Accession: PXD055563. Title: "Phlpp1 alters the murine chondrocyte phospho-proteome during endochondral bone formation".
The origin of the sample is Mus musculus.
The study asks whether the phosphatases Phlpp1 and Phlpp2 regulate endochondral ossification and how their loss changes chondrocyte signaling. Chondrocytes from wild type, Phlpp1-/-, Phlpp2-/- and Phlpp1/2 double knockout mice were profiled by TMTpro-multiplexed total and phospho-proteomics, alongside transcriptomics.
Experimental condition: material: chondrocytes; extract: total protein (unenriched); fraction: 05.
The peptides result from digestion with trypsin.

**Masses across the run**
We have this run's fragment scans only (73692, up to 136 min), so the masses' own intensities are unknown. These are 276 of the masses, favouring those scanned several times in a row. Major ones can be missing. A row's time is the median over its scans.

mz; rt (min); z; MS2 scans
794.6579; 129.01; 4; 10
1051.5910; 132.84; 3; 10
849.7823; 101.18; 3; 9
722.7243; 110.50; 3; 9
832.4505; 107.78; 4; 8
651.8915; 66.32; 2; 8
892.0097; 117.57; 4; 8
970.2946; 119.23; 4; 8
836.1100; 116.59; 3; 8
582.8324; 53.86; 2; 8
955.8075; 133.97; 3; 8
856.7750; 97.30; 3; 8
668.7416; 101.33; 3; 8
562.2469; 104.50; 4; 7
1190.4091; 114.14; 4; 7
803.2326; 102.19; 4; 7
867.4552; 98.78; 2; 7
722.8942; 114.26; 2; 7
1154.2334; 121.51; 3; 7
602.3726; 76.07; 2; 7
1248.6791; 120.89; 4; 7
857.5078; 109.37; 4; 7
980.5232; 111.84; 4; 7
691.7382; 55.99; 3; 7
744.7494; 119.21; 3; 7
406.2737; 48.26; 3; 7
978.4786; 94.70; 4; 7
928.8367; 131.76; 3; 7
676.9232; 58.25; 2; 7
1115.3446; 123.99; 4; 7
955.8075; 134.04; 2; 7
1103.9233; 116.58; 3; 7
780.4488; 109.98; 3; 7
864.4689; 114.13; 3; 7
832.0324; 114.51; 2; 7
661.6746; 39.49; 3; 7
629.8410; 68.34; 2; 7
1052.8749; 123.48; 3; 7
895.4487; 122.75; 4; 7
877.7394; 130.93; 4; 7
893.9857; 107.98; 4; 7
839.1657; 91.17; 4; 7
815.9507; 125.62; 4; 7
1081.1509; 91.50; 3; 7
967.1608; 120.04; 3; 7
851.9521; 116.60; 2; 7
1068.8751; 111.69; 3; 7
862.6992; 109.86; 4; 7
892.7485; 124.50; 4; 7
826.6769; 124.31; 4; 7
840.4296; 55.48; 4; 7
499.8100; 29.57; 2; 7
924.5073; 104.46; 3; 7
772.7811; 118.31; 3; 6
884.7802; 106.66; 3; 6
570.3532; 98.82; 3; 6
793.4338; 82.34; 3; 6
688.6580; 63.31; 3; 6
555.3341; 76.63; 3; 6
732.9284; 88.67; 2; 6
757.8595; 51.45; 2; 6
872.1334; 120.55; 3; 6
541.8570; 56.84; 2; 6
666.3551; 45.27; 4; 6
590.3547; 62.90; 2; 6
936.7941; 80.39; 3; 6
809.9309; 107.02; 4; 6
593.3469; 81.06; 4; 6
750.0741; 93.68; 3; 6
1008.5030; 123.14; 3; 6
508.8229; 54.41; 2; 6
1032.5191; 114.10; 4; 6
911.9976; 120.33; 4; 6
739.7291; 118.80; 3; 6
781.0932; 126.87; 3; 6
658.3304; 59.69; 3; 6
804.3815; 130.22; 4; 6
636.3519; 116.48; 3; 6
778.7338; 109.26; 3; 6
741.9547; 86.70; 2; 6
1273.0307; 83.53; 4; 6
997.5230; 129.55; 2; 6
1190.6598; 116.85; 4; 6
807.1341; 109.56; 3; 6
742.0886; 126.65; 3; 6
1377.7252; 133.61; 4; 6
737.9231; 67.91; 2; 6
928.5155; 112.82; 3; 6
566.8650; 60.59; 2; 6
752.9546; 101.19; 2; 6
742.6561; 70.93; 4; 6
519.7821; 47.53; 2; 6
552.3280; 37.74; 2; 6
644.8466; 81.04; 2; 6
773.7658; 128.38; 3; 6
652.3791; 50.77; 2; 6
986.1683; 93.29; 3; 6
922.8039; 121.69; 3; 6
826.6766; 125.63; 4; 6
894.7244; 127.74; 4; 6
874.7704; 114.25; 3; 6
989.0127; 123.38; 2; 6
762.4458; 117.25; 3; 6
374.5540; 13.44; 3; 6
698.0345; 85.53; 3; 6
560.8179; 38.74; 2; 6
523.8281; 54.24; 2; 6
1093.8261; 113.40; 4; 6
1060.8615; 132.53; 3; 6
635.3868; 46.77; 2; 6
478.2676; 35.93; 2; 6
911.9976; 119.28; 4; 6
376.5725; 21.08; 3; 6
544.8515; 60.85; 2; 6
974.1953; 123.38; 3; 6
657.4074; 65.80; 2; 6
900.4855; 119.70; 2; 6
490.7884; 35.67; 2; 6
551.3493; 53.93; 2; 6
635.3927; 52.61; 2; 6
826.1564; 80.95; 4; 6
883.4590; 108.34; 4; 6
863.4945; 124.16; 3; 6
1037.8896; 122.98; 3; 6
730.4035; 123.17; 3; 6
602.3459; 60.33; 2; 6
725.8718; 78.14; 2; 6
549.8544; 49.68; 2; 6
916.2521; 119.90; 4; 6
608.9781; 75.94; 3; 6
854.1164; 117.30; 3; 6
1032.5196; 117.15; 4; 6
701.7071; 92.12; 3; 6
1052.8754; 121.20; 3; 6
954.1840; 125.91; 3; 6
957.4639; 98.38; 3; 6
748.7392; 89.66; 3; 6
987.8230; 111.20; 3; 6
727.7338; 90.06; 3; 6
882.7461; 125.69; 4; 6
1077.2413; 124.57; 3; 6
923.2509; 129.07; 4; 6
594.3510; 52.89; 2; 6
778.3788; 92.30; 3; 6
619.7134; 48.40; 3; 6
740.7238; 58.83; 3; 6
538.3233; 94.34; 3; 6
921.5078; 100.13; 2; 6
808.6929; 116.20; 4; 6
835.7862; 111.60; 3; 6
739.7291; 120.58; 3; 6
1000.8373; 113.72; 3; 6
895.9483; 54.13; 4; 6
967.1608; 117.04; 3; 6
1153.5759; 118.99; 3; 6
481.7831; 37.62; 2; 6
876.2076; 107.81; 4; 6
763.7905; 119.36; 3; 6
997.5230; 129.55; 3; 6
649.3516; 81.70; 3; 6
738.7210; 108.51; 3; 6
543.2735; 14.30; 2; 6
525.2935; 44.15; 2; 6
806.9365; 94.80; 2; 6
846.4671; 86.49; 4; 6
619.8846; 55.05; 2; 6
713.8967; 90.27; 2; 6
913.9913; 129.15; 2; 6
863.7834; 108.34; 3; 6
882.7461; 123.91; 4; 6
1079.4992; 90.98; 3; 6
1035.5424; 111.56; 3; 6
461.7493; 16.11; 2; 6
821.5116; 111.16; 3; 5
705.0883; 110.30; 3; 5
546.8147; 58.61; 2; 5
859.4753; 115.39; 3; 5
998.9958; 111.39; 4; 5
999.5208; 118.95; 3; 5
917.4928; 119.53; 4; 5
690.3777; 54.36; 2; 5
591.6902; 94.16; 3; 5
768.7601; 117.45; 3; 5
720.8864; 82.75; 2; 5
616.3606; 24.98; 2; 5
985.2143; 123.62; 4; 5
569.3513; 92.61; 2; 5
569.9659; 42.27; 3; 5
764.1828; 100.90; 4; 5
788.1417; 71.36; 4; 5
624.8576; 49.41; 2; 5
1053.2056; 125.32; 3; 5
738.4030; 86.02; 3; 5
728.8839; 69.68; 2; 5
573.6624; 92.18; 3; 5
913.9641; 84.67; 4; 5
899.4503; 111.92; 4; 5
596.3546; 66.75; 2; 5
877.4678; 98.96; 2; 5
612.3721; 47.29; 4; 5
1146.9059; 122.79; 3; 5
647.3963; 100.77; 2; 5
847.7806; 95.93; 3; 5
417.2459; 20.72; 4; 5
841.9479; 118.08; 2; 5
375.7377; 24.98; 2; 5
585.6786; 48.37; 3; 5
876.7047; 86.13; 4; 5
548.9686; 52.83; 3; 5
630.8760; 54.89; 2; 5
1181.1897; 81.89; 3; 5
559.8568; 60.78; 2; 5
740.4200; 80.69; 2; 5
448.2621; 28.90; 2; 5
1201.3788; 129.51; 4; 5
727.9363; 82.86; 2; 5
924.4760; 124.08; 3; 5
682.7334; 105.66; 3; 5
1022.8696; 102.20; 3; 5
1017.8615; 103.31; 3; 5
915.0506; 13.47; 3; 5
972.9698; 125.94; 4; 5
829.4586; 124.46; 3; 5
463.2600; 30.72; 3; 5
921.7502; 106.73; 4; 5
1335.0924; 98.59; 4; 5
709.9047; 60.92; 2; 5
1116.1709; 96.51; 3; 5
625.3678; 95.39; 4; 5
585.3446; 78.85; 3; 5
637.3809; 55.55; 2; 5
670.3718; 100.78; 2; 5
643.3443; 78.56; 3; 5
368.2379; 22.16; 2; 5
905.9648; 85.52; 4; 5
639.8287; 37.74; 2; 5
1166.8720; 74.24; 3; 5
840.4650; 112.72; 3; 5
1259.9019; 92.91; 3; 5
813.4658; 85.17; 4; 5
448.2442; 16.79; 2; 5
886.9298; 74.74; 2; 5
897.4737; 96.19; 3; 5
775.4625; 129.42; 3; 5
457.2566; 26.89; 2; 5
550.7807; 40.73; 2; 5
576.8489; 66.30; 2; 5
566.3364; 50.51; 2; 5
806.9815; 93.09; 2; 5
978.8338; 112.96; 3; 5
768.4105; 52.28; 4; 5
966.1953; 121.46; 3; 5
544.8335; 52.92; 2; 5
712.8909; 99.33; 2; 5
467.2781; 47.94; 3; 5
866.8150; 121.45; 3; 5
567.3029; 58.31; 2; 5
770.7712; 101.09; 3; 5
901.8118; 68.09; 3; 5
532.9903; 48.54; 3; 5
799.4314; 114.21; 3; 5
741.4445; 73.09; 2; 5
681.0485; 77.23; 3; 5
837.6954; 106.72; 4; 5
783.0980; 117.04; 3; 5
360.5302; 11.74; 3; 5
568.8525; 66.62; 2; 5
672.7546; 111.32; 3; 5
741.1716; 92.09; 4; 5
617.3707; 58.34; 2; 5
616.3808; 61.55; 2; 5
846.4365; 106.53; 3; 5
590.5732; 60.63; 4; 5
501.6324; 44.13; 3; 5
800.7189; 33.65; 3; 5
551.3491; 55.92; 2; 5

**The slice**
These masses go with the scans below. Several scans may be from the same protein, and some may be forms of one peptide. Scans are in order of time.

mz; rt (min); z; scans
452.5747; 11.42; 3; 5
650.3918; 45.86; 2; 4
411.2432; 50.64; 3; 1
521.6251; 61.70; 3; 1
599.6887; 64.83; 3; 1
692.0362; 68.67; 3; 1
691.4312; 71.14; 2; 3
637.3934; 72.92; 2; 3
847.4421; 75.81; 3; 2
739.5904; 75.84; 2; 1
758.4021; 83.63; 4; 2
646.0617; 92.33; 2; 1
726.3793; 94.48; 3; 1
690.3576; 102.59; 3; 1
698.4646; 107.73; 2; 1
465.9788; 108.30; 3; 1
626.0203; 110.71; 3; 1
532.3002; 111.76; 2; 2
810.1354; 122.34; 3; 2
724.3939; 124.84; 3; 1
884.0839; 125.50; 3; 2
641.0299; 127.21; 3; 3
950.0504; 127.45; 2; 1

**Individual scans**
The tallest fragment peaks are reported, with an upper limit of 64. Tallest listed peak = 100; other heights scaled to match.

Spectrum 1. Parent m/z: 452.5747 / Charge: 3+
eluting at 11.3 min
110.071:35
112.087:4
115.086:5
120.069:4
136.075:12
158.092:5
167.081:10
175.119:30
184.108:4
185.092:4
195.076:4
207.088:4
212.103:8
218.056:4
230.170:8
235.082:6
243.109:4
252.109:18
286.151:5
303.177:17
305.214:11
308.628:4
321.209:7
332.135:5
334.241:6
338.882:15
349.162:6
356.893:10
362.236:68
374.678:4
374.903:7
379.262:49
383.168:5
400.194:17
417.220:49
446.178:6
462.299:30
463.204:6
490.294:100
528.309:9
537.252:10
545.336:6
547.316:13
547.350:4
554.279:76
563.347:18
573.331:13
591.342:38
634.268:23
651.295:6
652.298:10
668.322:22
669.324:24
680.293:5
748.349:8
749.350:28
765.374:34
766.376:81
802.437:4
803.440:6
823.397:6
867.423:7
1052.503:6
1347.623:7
Annotated peaks: 175.119 is y1, 303.177 is y2, 417.220 is y3, 554.279 is y4, 668.322 is y5, 765.374 is y6, 362.236 is b1, 490.294 is b2, 591.342 is b3, 802.437 is b5, 158.092 is y1-NH3, 286.151 is y2-NH3, 400.194 is y3-NH3, 537.252 is y4-NH3, 651.295 is y5-NH3, 748.349 is y6-NH3, 374.678 is y6-NH3++, 573.331 is b3-H2O, 334.241 is a1, 462.299 is a2, 563.347 is a3, 184.108 is internal PN-CO, 212.103 is internal PN, 243.109 is internal NQ, 252.109 is internal NH, 349.162 is internal PNH, 463.204 is internal PNHN, 110.071 is immonium H, 112.087 is immonium R-NH3, 305.214 is whole tag
Peptide call: (tmtpro)-GQTPNHNQR
ID confidence: 99%
Competing matches: -
Protein: Sphingomyelin phosphodiesterase 3 (Smpd3, Q9JJY3)

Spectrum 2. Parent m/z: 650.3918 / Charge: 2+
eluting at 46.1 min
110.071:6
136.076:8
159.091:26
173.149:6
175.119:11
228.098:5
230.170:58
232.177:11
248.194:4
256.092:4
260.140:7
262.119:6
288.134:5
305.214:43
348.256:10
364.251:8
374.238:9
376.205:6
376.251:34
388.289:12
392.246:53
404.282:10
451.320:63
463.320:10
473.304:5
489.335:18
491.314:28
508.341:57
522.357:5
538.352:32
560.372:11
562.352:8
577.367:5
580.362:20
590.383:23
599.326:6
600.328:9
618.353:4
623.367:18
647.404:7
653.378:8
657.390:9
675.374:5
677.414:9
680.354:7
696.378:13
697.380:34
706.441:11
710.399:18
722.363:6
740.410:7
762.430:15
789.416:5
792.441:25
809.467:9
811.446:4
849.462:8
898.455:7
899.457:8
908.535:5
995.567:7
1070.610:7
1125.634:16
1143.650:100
Annotated peaks: 451.320 is y1, 538.352 is y2, 653.378 is y3, 740.410 is y4, 811.446 is y5, 376.251 is b1, 489.335 is b2, 560.372 is b3, 647.404 is b4, 762.430 is b5, 849.462 is b6, 348.256 is a1, 305.214 is whole tag
Peptide call: (tmtpro)-AIASN(deam)SK(tmtpro)
ID confidence: 99%
Competing matches: -
Protein: Erlin-2 (Erlin2, Q8BFZ9) (or a close relative)

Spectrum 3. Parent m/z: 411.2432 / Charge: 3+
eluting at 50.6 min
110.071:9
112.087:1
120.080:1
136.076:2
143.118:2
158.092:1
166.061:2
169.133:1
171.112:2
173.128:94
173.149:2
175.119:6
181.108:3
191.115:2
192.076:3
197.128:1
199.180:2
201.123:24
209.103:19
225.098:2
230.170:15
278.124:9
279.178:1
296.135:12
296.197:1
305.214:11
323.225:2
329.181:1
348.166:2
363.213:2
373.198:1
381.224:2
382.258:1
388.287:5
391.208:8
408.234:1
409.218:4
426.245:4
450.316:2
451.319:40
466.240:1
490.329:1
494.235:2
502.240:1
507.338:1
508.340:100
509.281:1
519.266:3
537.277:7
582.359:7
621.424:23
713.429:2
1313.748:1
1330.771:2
Annotated peaks: 451.319 is y1, 582.359 is y2, 209.103 is b2, 296.135 is b3, 409.218 is b4, 537.277 is b5, 391.208 is b7++, 278.124 is b3-H2O, 519.266 is b5-H2O, 181.108 is a2, 381.224 is a4, 509.281 is a5, 329.181 is internal SIQ, 466.240 is internal HSIQ, 110.071 is immonium H, 305.214 is whole tag
Peptide call: AHSIQIMK(tmtpro)
ID confidence: 99%
Competing matches: -
Protein: Large ribosomal subunit protein eL20 (Rpl18a, P62717)

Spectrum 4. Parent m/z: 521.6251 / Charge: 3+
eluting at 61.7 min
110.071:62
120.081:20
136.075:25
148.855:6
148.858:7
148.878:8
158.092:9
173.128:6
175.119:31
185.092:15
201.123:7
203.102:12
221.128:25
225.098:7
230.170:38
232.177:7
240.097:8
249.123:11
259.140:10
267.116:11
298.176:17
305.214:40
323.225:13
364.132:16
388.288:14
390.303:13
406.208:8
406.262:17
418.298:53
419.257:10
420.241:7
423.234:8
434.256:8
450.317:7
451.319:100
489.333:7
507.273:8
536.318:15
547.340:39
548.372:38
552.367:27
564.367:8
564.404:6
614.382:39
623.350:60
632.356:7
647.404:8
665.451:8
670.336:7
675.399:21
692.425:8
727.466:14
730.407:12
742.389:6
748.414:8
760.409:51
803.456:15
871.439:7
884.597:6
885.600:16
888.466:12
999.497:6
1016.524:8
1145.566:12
Annotated peaks: 175.119 is y1, 423.234 is y3, 536.318 is y4, 623.350 is y5, 760.409 is y6, 888.466 is y7, 1016.524 is y8, 1145.566 is y9, 418.298 is b1, 547.340 is b2, 675.399 is b3, 803.456 is b4, 158.092 is y1-NH3, 259.140 is y2-NH3, 406.208 is y3-NH3, 871.439 is y7-NH3, 999.497 is y8-NH3, 390.303 is a1, 647.404 is a3, 173.128 is internal SL-CO, 201.123 is internal SL, 221.128 is internal FT-CO, 225.098 is internal HS, 249.123 is internal FT, 110.071 is immonium H, 120.081 is immonium F, 305.214 is whole tag
Peptide call: (tmtpro)-LEQQHSLFTR
ID confidence: 99%
Competing matches: -
Protein: Sphingomyelin phosphodiesterase 3 (Smpd3, Q9JJY3)

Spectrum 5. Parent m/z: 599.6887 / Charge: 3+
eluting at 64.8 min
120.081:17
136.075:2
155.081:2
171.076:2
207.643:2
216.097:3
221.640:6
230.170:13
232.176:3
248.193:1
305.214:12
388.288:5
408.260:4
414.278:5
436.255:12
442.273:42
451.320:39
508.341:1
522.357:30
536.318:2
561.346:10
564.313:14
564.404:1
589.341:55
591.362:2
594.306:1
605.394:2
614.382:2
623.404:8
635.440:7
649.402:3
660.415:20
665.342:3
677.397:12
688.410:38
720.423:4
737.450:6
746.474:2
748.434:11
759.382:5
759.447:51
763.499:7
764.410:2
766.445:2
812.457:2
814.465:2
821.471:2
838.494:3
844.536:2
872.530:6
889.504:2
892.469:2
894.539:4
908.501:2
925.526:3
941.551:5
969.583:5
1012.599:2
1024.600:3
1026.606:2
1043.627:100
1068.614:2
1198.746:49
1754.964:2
Annotated peaks: 451.320 is y1, 522.357 is y2, 623.404 is y3, 737.450 is y4, 838.494 is y5, 925.526 is y6, 442.273 is b1, 221.640 is b1++, 589.341 is b2, 688.410 is b3, 759.447 is b4, 872.530 is b5, 605.394 is y3-H2O, 720.423 is y4-NH3, 821.471 is y5-NH3, 908.501 is y6-NH3, 941.551 is b6-H2O, 414.278 is a1, 561.346 is a2, 660.415 is a3, 844.536 is a5, 216.097 is internal TN, 120.081 is immonium F, 305.214 is whole tag
Peptide call: (tmtpro)-HFVALSTNTAK(tmtpro)
ID confidence: 99%
Competing matches: -
Protein: Glucose-6-phosphate isomerase (Gpi, P06745)

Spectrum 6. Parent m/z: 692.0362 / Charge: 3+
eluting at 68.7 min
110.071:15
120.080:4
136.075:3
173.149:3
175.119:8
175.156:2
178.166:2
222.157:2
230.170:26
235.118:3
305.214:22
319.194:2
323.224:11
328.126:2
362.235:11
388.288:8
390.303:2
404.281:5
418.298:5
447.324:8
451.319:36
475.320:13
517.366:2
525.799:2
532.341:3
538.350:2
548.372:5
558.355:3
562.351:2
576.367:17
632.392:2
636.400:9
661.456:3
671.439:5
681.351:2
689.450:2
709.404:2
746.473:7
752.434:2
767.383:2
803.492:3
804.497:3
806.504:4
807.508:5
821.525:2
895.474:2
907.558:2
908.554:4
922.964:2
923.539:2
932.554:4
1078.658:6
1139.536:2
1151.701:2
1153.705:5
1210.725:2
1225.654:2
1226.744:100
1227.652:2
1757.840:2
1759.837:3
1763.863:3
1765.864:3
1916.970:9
Annotated peaks: 451.319 is y1, 709.404 is y3, 895.474 is y5, 1139.536 is y7, 404.281 is b1, 517.366 is b2, 632.392 is b3, 525.799 is b6++, 562.351 is y2-H2O, 120.080 is immonium F, 305.214 is whole tag
Peptide call: (tmtpro)-VIDRFDEGEEEK(tmtpro)
ID confidence: 90%
Competing matches: -
Protein: Protein AATF (Aatf, Q9JKX4)

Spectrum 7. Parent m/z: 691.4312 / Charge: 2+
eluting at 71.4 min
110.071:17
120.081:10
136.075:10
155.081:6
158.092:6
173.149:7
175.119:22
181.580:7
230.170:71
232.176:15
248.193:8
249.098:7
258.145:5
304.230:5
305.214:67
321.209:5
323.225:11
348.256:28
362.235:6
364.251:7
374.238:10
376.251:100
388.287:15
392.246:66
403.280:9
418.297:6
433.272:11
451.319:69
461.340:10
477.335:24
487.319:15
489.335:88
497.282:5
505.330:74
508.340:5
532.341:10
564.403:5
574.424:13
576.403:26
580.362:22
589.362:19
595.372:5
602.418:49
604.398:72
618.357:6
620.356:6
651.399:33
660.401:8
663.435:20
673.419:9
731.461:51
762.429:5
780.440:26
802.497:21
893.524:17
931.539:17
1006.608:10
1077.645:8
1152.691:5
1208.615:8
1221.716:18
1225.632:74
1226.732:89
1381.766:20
Annotated peaks: 451.319 is y1, 580.362 is y2, 651.399 is y3, 780.440 is y4, 893.524 is y5, 1006.608 is y6, 376.251 is b1, 489.335 is b2, 602.418 is b3, 731.461 is b4, 802.497 is b5, 931.539 is b6, 762.429 is y4-H2O, 348.256 is a1, 461.340 is a2, 574.424 is a3, 305.214 is whole tag
Peptide call: (tmtpro)-ALIEAEK(tmtpro)
ID confidence: 90%
Competing matches: (tmtpro)-ALLEAEK(tmtpro) (confidence 5%)
I/L variants: identical fragment masses.
Protein: Erlin-2 (Erlin2, Q8BFZ9) (or a close relative)

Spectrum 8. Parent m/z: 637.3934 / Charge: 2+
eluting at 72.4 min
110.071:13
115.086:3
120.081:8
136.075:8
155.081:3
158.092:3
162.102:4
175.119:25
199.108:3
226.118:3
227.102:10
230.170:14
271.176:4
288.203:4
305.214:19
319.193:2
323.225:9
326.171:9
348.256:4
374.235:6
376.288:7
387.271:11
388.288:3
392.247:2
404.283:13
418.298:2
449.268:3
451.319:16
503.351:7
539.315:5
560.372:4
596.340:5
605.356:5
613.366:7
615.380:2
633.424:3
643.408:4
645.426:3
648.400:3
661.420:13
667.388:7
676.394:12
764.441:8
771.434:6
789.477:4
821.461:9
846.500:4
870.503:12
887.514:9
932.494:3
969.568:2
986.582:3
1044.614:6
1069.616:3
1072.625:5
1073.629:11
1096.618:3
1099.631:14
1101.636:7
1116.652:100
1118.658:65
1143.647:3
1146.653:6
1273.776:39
Annotated peaks: 175.119 is y1, 288.203 is y2, 387.271 is y3, 613.366 is y5, 771.434 is y7, 870.503 is y8, 404.283 is b1, 503.351 is b2, 560.372 is b3, 661.420 is b4, 887.514 is b6, 986.582 is b7, 158.092 is y1-NH3, 271.176 is y2-NH3, 596.340 is y5-NH3, 643.408 is b4-H2O, 376.288 is a1, 633.424 is a4, 1273.776 is parent, 326.171 is internal PEV, 305.214 is whole tag
Peptide call: (tmtpro)-VVGTPEVLR
ID confidence: 99%
Competing matches: -
Protein: EH domain-containing protein 2 (Ehd2, Q8BH64)

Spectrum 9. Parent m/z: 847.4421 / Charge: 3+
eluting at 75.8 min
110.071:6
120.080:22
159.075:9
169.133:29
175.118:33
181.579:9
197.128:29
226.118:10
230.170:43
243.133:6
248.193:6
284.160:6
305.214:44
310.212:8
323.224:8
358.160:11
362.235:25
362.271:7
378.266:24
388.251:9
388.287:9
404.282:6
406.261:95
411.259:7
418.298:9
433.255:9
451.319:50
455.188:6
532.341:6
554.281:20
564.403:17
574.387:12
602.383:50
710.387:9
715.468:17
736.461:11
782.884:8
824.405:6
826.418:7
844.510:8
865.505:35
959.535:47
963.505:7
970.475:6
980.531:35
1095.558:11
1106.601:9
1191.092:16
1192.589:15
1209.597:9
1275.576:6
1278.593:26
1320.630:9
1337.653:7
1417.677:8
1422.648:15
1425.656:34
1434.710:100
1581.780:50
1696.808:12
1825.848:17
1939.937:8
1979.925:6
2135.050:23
Annotated peaks: 175.118 is y1, 736.461 is y3, 865.505 is y4, 433.255 is y4++, 980.531 is y5, 1095.558 is y6, 1209.597 is y7, 1337.653 is y8, 1434.710 is y9, 1581.780 is y10, 1696.808 is y11, 1825.848 is y12, 2135.050 is y15, 406.261 is b1, 602.383 is b3, 715.468 is b4, 844.510 is b5, 959.535 is b6, 1106.601 is b7, 963.505 is y5-NH3, 1320.630 is y8-NH3, 1417.677 is y9-NH3, 782.884 is y10-NH3++, 378.266 is a1, 574.387 is a3, 169.133 is internal PV-CO, 197.128 is internal PV, 226.118 is internal PQ, 243.133 is internal LE, 310.212 is internal PVL, 358.160 is internal LED, 455.188 is internal PQND, 554.281 is internal PVLED, 120.080 is immonium F, 305.214 is whole tag
Peptide call: (tmtpro)-TPVLEDFPQNDDEK(tmtpro)ER
ID confidence: 99%
Competing matches: -
Protein: Condensin complex subunit 2 (Ncaph, Q8C156)

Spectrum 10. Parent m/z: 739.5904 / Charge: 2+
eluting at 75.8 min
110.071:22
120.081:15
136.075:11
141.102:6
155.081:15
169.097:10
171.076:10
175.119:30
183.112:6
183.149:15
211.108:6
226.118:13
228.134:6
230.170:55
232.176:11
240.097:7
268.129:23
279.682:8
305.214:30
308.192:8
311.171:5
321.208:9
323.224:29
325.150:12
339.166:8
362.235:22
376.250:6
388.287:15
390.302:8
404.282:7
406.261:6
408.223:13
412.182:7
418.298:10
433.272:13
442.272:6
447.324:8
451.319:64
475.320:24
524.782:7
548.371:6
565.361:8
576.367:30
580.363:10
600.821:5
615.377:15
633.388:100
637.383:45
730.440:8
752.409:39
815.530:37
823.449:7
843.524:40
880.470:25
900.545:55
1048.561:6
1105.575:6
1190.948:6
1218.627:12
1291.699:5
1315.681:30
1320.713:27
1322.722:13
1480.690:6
Annotated peaks: none made
Peptide call: no reliable match

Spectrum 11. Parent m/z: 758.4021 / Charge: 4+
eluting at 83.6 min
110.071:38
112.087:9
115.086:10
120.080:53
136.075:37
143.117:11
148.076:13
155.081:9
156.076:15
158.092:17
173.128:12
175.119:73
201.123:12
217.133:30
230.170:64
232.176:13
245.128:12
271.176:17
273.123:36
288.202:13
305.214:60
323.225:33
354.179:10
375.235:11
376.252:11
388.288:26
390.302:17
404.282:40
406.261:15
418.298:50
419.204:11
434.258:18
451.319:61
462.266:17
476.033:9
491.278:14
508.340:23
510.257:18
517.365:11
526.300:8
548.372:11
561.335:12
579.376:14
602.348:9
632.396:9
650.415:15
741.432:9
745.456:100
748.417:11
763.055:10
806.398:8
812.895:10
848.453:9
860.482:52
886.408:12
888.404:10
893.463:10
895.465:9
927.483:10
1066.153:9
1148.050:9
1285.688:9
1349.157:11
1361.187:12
Relative to scan 6, this peptide measures about 956.49 Da heavier. Recurring here: that scan's b1, b2 and b3.
Annotated peaks: 175.119 is y1, 288.202 is y2, 375.235 is y3, 462.266 is y4, 561.335 is y5, 745.456 is y7, 860.482 is y8, 404.282 is b1, 517.365 is b2, 632.396 is b3, 158.092 is y1-NH3, 271.176 is y2-NH3, 419.204 is internal DRF, 112.087 is immonium R-NH3, 120.080 is immonium F, 305.214 is whole tag
Peptide call: (tmtpro)-VIDRFDEGEEEK(tmtpro)DDLAVSSIR
ID confidence: 99%
Competing matches: -
Protein: Protein AATF (Aatf, Q9JKX4)

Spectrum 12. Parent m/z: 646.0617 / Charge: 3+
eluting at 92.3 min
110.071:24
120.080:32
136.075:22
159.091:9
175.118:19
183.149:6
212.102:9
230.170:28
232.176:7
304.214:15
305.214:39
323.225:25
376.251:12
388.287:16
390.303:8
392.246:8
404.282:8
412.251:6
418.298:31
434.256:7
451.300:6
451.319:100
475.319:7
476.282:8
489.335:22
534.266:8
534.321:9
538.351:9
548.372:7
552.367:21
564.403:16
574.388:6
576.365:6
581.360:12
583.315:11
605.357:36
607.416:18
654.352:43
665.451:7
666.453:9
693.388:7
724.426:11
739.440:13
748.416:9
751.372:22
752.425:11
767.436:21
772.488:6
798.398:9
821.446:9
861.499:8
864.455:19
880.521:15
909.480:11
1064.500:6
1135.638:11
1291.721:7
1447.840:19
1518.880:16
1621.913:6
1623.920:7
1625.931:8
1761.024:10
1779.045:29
Annotated peaks: 175.118 is y1, 607.416 is y2, 304.214 is y2++, 412.251 is y4++, 1447.840 is y10, 724.426 is y10++, 1518.880 is y11, 418.298 is b1, 489.335 is b2, 772.488 is b5, 390.303 is a1, 305.214 is whole tag
Peptide call: (tmtpro)-LAPVSLLDTDK(tmtpro)R
ID confidence: 99%
Competing matches: -
Protein: Protein AATF (Aatf, Q9JKX4)

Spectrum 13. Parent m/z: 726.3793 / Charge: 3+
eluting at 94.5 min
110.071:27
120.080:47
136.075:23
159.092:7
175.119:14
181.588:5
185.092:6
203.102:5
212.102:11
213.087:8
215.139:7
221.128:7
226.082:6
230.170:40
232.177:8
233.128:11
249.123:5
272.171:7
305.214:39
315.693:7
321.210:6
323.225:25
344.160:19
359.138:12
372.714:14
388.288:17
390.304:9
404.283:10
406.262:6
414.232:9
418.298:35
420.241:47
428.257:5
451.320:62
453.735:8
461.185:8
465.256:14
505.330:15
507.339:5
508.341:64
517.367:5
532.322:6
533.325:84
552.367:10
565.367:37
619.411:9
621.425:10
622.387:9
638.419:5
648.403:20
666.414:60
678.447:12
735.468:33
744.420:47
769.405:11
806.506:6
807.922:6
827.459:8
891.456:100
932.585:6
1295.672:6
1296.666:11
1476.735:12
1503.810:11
Annotated peaks: 451.320 is y1, 508.341 is y2, 621.425 is y3, 678.447 is y4, 735.468 is y5, 806.506 is y6, 420.241 is b1, 533.325 is b2, 744.420 is b4, 891.456 is b5, 827.459 is b5-CH4SO, 505.330 is a2, 212.102 is internal PN, 359.138 is internal PNM(ox), 120.080 is immonium F, 305.214 is whole tag
Peptide call: (tmtpro)-DIPNM(ox)FMDSAGGLGK(tmtpro)
ID confidence: 98%
Competing matches: -
Protein: Erlin-2 (Erlin2, Q8BFZ9)

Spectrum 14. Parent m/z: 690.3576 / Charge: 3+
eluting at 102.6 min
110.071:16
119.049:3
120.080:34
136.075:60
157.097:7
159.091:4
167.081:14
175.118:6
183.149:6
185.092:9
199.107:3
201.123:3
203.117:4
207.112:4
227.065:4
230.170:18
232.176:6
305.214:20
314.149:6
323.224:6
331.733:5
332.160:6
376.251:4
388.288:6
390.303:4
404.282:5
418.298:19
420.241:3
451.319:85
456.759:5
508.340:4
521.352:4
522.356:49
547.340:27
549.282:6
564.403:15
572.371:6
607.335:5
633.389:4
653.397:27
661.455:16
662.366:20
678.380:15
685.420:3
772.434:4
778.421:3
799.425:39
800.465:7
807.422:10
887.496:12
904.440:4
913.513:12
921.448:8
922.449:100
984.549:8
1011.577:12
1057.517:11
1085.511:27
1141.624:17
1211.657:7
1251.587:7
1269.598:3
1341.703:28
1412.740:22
Annotated peaks: 451.319 is y1, 522.356 is y2, 653.397 is y3, 800.465 is y4, 887.496 is y5, 984.549 is y6, 418.298 is b1, 547.340 is b2, 678.380 is b3, 807.422 is b4, 922.449 is b5, 1085.511 is b6, 1269.598 is b8, 904.440 is b5-H2O, 1251.587 is b8-H2O, 390.303 is a1, 1057.517 is a6, 157.097 is internal PS-CO, 167.081 is internal PS-H2O, 185.092 is internal PS, 314.149 is internal PSF-H2O, 332.160 is internal PSF, 120.080 is immonium F, 136.075 is immonium Y, 305.214 is whole tag
Peptide call: (tmtpro)-LEMEDYPSFMAK(tmtpro)
ID confidence: 99%
Competing matches: -
Protein: Protein AATF (Aatf, Q9JKX4)

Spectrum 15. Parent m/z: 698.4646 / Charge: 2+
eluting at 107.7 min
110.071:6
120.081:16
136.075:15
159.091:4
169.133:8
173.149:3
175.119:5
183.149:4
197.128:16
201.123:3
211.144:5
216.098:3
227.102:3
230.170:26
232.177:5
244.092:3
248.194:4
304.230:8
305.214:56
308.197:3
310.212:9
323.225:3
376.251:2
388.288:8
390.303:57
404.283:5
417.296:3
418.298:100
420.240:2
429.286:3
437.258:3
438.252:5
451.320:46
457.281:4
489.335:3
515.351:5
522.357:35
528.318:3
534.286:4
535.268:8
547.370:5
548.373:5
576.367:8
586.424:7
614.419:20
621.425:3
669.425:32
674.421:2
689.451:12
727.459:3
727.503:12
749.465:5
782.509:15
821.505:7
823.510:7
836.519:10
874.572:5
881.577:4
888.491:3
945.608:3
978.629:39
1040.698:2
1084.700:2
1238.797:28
Annotated peaks: 451.320 is y1, 522.357 is y2, 669.425 is y3, 782.509 is y4, 881.577 is y5, 978.629 is y6, 418.298 is b1, 515.351 is b2, 614.419 is b3, 727.503 is b4, 874.572 is b5, 945.608 is b6, 390.303 is a1, 586.424 is a3, 169.133 is internal PV-CO, 197.128 is internal PV, 310.212 is internal PVI, 457.281 is internal PVIF, 528.318 is internal PVIFA, 120.081 is immonium F, 305.214 is whole tag
Peptide call: (tmtpro)-LPVIFAK(tmtpro)
ID confidence: 99%
Competing matches: -
Protein: EH domain-containing protein 2 (Ehd2, Q8BH64)

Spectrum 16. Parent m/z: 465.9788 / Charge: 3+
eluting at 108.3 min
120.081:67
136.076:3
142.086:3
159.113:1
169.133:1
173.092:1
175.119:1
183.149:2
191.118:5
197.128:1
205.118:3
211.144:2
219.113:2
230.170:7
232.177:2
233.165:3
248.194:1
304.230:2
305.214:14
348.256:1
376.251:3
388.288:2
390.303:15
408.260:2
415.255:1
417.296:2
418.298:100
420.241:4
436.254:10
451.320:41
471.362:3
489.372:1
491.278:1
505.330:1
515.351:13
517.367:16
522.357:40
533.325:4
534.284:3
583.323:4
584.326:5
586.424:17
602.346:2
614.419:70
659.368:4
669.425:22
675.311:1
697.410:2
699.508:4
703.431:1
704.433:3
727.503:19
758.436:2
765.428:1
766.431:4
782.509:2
The same neutral mass as scan 15, in a different charge state. Recurring here: that scan's b1, b2, b3, b4, y1, y2, y3 and y4.
Annotated peaks: 451.320 is y1, 522.357 is y2, 669.425 is y3, 782.509 is y4, 418.298 is b1, 515.351 is b2, 614.419 is b3, 727.503 is b4, 505.330 is y2-NH3, 390.303 is a1, 586.424 is a3, 699.508 is a4, 169.133 is internal PV-CO, 191.118 is internal FA-CO, 197.128 is internal PV, 219.113 is internal FA, 120.081 is immonium F, 305.214 is whole tag
Peptide call: (tmtpro)-LPVIFAK(tmtpro)
ID confidence: 99%
Competing matches: -
Protein: EH domain-containing protein 2 (Ehd2, Q8BH64)

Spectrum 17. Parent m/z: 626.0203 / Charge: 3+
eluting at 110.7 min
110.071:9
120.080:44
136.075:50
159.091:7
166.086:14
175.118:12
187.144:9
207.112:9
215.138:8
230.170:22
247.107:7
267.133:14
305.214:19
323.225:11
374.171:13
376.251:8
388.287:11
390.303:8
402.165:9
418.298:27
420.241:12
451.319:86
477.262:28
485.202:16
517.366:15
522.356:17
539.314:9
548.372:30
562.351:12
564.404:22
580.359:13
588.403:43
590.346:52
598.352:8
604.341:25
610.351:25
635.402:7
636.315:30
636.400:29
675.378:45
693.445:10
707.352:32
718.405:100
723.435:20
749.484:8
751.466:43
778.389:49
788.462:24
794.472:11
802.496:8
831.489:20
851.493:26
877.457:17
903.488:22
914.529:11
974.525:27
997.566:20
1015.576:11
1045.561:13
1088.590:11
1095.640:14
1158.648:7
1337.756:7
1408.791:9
Annotated peaks: 175.118 is y1, 604.341 is y5, 675.378 is y6, 788.462 is y7, 903.488 is y8, 974.525 is y9, 1045.561 is y10, 1158.648 is y11, 420.241 is b1, 477.262 is b2, 590.346 is b3, 718.405 is b4, 831.489 is b5, 1088.590 is b8, 562.351 is a3, 305.214 is whole tag
Peptide call: (tmtpro)-DGLQLAADIASLQTR
ID confidence: 99%
Competing matches: -
Protein: Vacuolar ATPase assembly protein VMA22 (Vma22, Q8VE99)

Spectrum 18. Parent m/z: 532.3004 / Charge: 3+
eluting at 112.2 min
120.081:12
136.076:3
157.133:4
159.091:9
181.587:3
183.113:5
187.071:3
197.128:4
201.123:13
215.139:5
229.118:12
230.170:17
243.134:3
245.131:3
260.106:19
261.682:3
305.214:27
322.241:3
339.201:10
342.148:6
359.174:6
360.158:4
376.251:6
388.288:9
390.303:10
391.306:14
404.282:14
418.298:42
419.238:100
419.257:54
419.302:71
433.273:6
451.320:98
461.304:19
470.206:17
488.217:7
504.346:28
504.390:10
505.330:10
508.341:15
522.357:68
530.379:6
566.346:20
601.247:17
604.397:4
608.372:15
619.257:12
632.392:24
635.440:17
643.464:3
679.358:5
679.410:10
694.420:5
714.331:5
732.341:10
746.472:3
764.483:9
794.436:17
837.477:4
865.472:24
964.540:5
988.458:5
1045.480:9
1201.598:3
Annotated peaks: 451.320 is y1, 522.357 is y2, 261.682 is y2++, 635.440 is y3, 764.483 is y4, 229.118 is b2, 360.158 is b3, 488.217 is b4, 619.257 is b5, 732.341 is b6, 504.346 is y2-H2O, 505.330 is y2-NH3, 746.472 is y4-H2O, 342.148 is b3-H2O, 470.206 is b4-H2O, 601.247 is b5-H2O, 714.331 is b6-H2O, 201.123 is a2, 359.174 is internal VMQ, 305.214 is whole tag
Peptide call: EVMQMLVELAK(tmtpro)
ID confidence: 99%
Competing matches: -
Protein: Glucose-6-phosphate isomerase (Gpi, P06745)

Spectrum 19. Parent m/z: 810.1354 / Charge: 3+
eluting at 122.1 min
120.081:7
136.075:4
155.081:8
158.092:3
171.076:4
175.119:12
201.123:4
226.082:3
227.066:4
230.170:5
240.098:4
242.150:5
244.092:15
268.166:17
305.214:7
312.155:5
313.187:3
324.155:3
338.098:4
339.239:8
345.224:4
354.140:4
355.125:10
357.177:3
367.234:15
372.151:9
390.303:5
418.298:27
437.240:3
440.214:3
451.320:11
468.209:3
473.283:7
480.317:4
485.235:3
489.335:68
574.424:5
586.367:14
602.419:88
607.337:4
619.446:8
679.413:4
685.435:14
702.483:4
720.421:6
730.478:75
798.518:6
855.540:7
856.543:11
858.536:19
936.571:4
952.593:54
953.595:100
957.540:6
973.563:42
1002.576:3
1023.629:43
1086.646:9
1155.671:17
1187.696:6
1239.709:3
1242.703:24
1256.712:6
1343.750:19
Annotated peaks: 175.119 is y1, 345.224 is y3, 473.283 is y4, 586.367 is y5, 685.435 is y6, 798.518 is y7, 855.540 is y8, 952.593 is y9, 1023.629 is y10, 418.298 is b1, 489.335 is b2, 602.419 is b3, 730.478 is b4, 858.536 is b5, 973.563 is b6, 1086.646 is b7, 1187.696 is b8, 158.092 is y1-NH3, 1256.712 is b9-H2O, 390.303 is a1, 574.424 is a3, 702.483 is a4, 155.081 is internal PG, 242.150 is internal LQ, 244.092 is internal QD, 268.166 is internal PGL, 313.187 is internal ALQ, 357.177 is internal QDL, 367.234 is internal PGLV, 372.151 is internal QQD, 480.317 is internal PGLVI, 485.235 is internal LQQD, 305.214 is whole tag
Peptide call: (tmtpro)-LALQQDLTSMAPGLVIQAVR
ID confidence: 99%
Competing matches: -
Protein: Erlin-2 (Erlin2, Q8BFZ9)

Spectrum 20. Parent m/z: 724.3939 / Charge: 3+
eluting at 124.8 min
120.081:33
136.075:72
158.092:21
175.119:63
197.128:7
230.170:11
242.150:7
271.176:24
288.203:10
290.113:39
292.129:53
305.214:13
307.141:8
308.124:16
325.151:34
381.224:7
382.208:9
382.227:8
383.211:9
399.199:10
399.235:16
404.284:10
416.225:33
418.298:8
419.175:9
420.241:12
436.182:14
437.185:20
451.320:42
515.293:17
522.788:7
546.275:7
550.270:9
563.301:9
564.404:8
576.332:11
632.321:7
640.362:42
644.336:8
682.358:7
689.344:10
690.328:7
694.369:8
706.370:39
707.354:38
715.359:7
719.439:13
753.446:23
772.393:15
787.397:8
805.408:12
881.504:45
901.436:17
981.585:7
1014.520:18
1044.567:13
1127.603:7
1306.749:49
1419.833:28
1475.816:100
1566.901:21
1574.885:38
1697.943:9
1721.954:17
Annotated peaks: 175.119 is y1, 416.225 is y4, 515.293 is y5, 644.336 is y6, 772.393 is y7, 901.436 is y8, 1014.520 is y9, 1127.603 is y10, 640.362 is b3, 753.446 is b4, 881.504 is b5, 1044.567 is b6, 158.092 is y1-NH3, 399.199 is y4-NH3, 120.081 is immonium F, 136.075 is immonium Y, 305.214 is whole tag
Peptide call: (tmtpro)-TSFIQYLLEQEVPGSR
ID confidence: 99%
Competing matches: -
Protein: EH domain-containing protein 2 (Ehd2, Q8BH64)

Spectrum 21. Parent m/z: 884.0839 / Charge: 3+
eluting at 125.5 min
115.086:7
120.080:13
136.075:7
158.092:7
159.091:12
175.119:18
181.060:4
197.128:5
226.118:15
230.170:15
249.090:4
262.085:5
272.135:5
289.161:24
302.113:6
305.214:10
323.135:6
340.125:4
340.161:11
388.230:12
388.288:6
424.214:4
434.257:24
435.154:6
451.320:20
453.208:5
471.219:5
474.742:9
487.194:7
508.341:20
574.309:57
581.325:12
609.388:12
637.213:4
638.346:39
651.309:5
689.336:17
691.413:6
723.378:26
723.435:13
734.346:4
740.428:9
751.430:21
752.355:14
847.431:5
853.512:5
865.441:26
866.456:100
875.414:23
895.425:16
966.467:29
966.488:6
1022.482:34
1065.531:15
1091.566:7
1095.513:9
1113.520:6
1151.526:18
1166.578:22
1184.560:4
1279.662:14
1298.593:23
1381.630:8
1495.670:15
Annotated peaks: 175.119 is y1, 289.161 is y3, 388.230 is y4, 574.309 is y5, 689.336 is y6, 875.414 is y7, 1022.482 is y8, 1151.526 is y9, 1298.593 is y10, 434.257 is b1, 581.325 is b2, 638.346 is b3, 751.430 is b4, 866.456 is b5, 1091.566 is b7, 158.092 is y1-NH3, 272.135 is y3-NH3, 1381.630 is y11-CH4SO, 1495.670 is y12-CH4SO, 723.435 is a4, 226.118 is internal PQ, 262.085 is internal NM(ox), 302.113 is internal WD, 340.161 is internal PQN, 487.194 is internal PQNM(ox), 120.080 is immonium F, 159.091 is immonium W, 305.214 is whole tag
Peptide call: (tmtpro)-EFGIDPQNM(ox)FEFWDWVGGR
ID confidence: 99%
Competing matches: -
Protein: Glucose-6-phosphate isomerase (Gpi, P06745)
Likely interfering peptide: (tmtpro)-ADC(cam)TITM(ox)ADSDLLALMTGK(tmtpro) [z=3] - 451.320 is y1, 508.341 is y2, 609.388 is y3, 651.309 is b3, 740.428 is y4, 752.355 is b4, 853.512 is y5, 865.441 is b5, 966.488 is b6, 1113.520 is b7, 1184.560 is b8

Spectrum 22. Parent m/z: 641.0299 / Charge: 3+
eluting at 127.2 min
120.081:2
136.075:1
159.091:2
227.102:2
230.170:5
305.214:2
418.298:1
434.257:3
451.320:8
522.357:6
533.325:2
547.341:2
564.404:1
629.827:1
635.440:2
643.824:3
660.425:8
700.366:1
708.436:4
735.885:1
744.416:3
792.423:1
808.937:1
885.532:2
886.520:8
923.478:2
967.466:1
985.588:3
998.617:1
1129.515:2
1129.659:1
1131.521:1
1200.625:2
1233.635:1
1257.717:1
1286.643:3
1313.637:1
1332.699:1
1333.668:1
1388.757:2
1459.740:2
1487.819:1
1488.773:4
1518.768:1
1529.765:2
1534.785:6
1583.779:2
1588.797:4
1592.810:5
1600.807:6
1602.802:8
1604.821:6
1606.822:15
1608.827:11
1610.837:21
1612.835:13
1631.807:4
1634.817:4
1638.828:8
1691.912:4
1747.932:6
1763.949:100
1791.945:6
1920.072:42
Annotated peaks: 451.320 is y1, 522.357 is y2, 635.440 is y3, 885.532 is y5, 998.617 is y6, 1129.659 is y7, 1257.717 is y8, 1388.757 is y9, 1487.819 is y10, 744.416 is y10++, 434.257 is b1, 533.325 is b2, 792.423 is b4, 1286.643 is b8, 305.214 is whole tag
Peptide call: (tmtpro)-EVMQMLVELAK(tmtpro) with a sodium ion in place of a proton (+21.982 Da) (unlocalised)
ID confidence: 40%
Competing matches: -
Protein: Glucose-6-phosphate isomerase (Gpi, P06745), if the peptide is right

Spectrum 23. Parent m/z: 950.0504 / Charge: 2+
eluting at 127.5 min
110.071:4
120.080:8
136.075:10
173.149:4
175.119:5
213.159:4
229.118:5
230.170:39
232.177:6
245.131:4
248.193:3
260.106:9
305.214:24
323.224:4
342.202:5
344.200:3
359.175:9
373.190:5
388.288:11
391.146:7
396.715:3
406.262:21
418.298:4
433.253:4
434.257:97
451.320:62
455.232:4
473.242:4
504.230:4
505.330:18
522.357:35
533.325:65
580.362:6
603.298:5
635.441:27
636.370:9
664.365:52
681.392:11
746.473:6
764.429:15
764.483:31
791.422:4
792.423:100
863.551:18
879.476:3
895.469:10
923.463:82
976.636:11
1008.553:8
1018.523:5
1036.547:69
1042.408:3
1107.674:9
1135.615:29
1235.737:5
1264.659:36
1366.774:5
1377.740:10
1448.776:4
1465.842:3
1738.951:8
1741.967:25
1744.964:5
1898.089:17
Compared with scan 18, this peptide measures about 304.21 Da heavier. Shared peaks include scan 18's y1, y2, y3 and y4. Shifted by that mass: that scan's b2 to 533.325, b3 to 664.365, b4 to 792.423, b5 to 923.463, b6 to 1036.547.
Annotated peaks: 451.320 is y1, 522.357 is y2, 635.441 is y3, 764.483 is y4, 863.551 is y5, 976.636 is y6, 1107.674 is y7, 1235.737 is y8, 1366.774 is y9, 1465.842 is y10, 434.257 is b1, 533.325 is b2, 664.365 is b3, 792.423 is b4, 923.463 is b5, 1036.547 is b6, 1135.615 is b7, 1264.659 is b8, 1377.740 is b9, 1448.776 is b10, 746.473 is y4-H2O, 406.262 is a1, 505.330 is a2, 636.370 is a3, 764.429 is a4, 895.469 is a5, 1008.553 is a6, 213.159 is internal LV, 229.118 is internal VE, 245.131 is internal ML, 260.106 is internal MQ, 342.202 is internal LVE, 344.200 is internal MLV, 359.175 is internal VMQ, 373.190 is internal QML, 391.146 is internal MQM, 473.242 is internal MLVE, 504.230 is internal MQML, 305.214 is whole tag
Peptide call: (tmtpro)-EVMQMLVELAK(tmtpro)
ID confidence: 99%
Competing matches: -
Protein: Glucose-6-phosphate isomerase (Gpi, P06745)

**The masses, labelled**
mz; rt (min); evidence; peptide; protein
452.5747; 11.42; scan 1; (tmtpro)-GQTPNHNQR; Smpd3
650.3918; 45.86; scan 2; (tmtpro)-AIASN(deam)SK(tmtpro); Erlin2 (or a close relative)
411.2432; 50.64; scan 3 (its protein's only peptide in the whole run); AHSIQIMK(tmtpro); Rpl18a (rests on one peptide)
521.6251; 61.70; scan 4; (tmtpro)-LEQQHSLFTR; Smpd3
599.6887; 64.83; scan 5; (tmtpro)-HFVALSTNTAK(tmtpro); Gpi
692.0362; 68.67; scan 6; (tmtpro)-VIDRFDEGEEEK(tmtpro); Aatf
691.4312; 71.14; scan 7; (tmtpro)-ALIEAEK(tmtpro); Erlin2 (or a close relative)
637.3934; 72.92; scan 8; (tmtpro)-VVGTPEVLR; Ehd2
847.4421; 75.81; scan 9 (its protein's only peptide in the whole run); (tmtpro)-TPVLEDFPQNDDEK(tmtpro)ER; Ncaph (rests on one peptide)
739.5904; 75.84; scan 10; unknown; -
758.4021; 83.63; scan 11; (tmtpro)-VIDRFDEGEEEK(tmtpro)DDLAVSSIR; Aatf
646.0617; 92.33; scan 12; (tmtpro)-LAPVSLLDTDK(tmtpro)R; Aatf
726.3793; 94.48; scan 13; (tmtpro)-DIPNM(ox)FMDSAGGLGK(tmtpro); Erlin2
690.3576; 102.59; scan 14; (tmtpro)-LEMEDYPSFMAK(tmtpro); Aatf
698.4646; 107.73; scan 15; (tmtpro)-LPVIFAK(tmtpro); Ehd2
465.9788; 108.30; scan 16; (tmtpro)-LPVIFAK(tmtpro); Ehd2
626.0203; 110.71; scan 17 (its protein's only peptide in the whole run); (tmtpro)-DGLQLAADIASLQTR; Vma22 (rests on one peptide)
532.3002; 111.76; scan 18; EVMQMLVELAK(tmtpro); Gpi
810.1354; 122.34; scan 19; (tmtpro)-LALQQDLTSMAPGLVIQAVR; Erlin2
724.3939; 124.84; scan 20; (tmtpro)-TSFIQYLLEQEVPGSR; Ehd2
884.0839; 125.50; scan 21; (tmtpro)-EFGIDPQNM(ox)FEFWDWVGGR; Gpi
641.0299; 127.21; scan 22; (tmtpro)-EVMQMLVELAK(tmtpro), carrying a sodium ion in place of a proton (+21.982 Da) at an undetermined site (only a guess); Gpi, if the peptide is right
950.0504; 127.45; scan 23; (tmtpro)-EVMQMLVELAK(tmtpro); Gpi

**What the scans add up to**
- Scans 1 and 4: 2 peptides of Sphingomyelin phosphodiesterase 3 (Smpd3, Q9JJY3). These scans cover residues 275-283 and 520-529 of its 655 residues.
- Scans 2, 7, 13 and 19: 4 peptides of Erlin-2 (Erlin2, Q8BFZ9). These scans cover residues 150-169, 214-220, 288-294 and 300-314 of its 340 residues. 2 of the peptides could also come from a close relative.
- Scans 5, 18, 21 and 23: 3 peptides of Glucose-6-phosphate isomerase (Gpi, P06745). These scans cover residues 63-73, 242-252 and 255-273 of its 558 residues. Scan 22 may belong here too.
- Scans 6, 11, 12 and 14: 4 peptides of Protein AATF (Aatf, Q9JKX4). These scans cover residues 36-56, 58-69 and 309-320 of its 526 residues.
- Scans 8, 15, 16 and 20: 3 peptides of EH domain-containing protein 2 (Ehd2, Q8BH64). These scans cover residues 72-87, 243-251 and 335-341 of its 543 residues.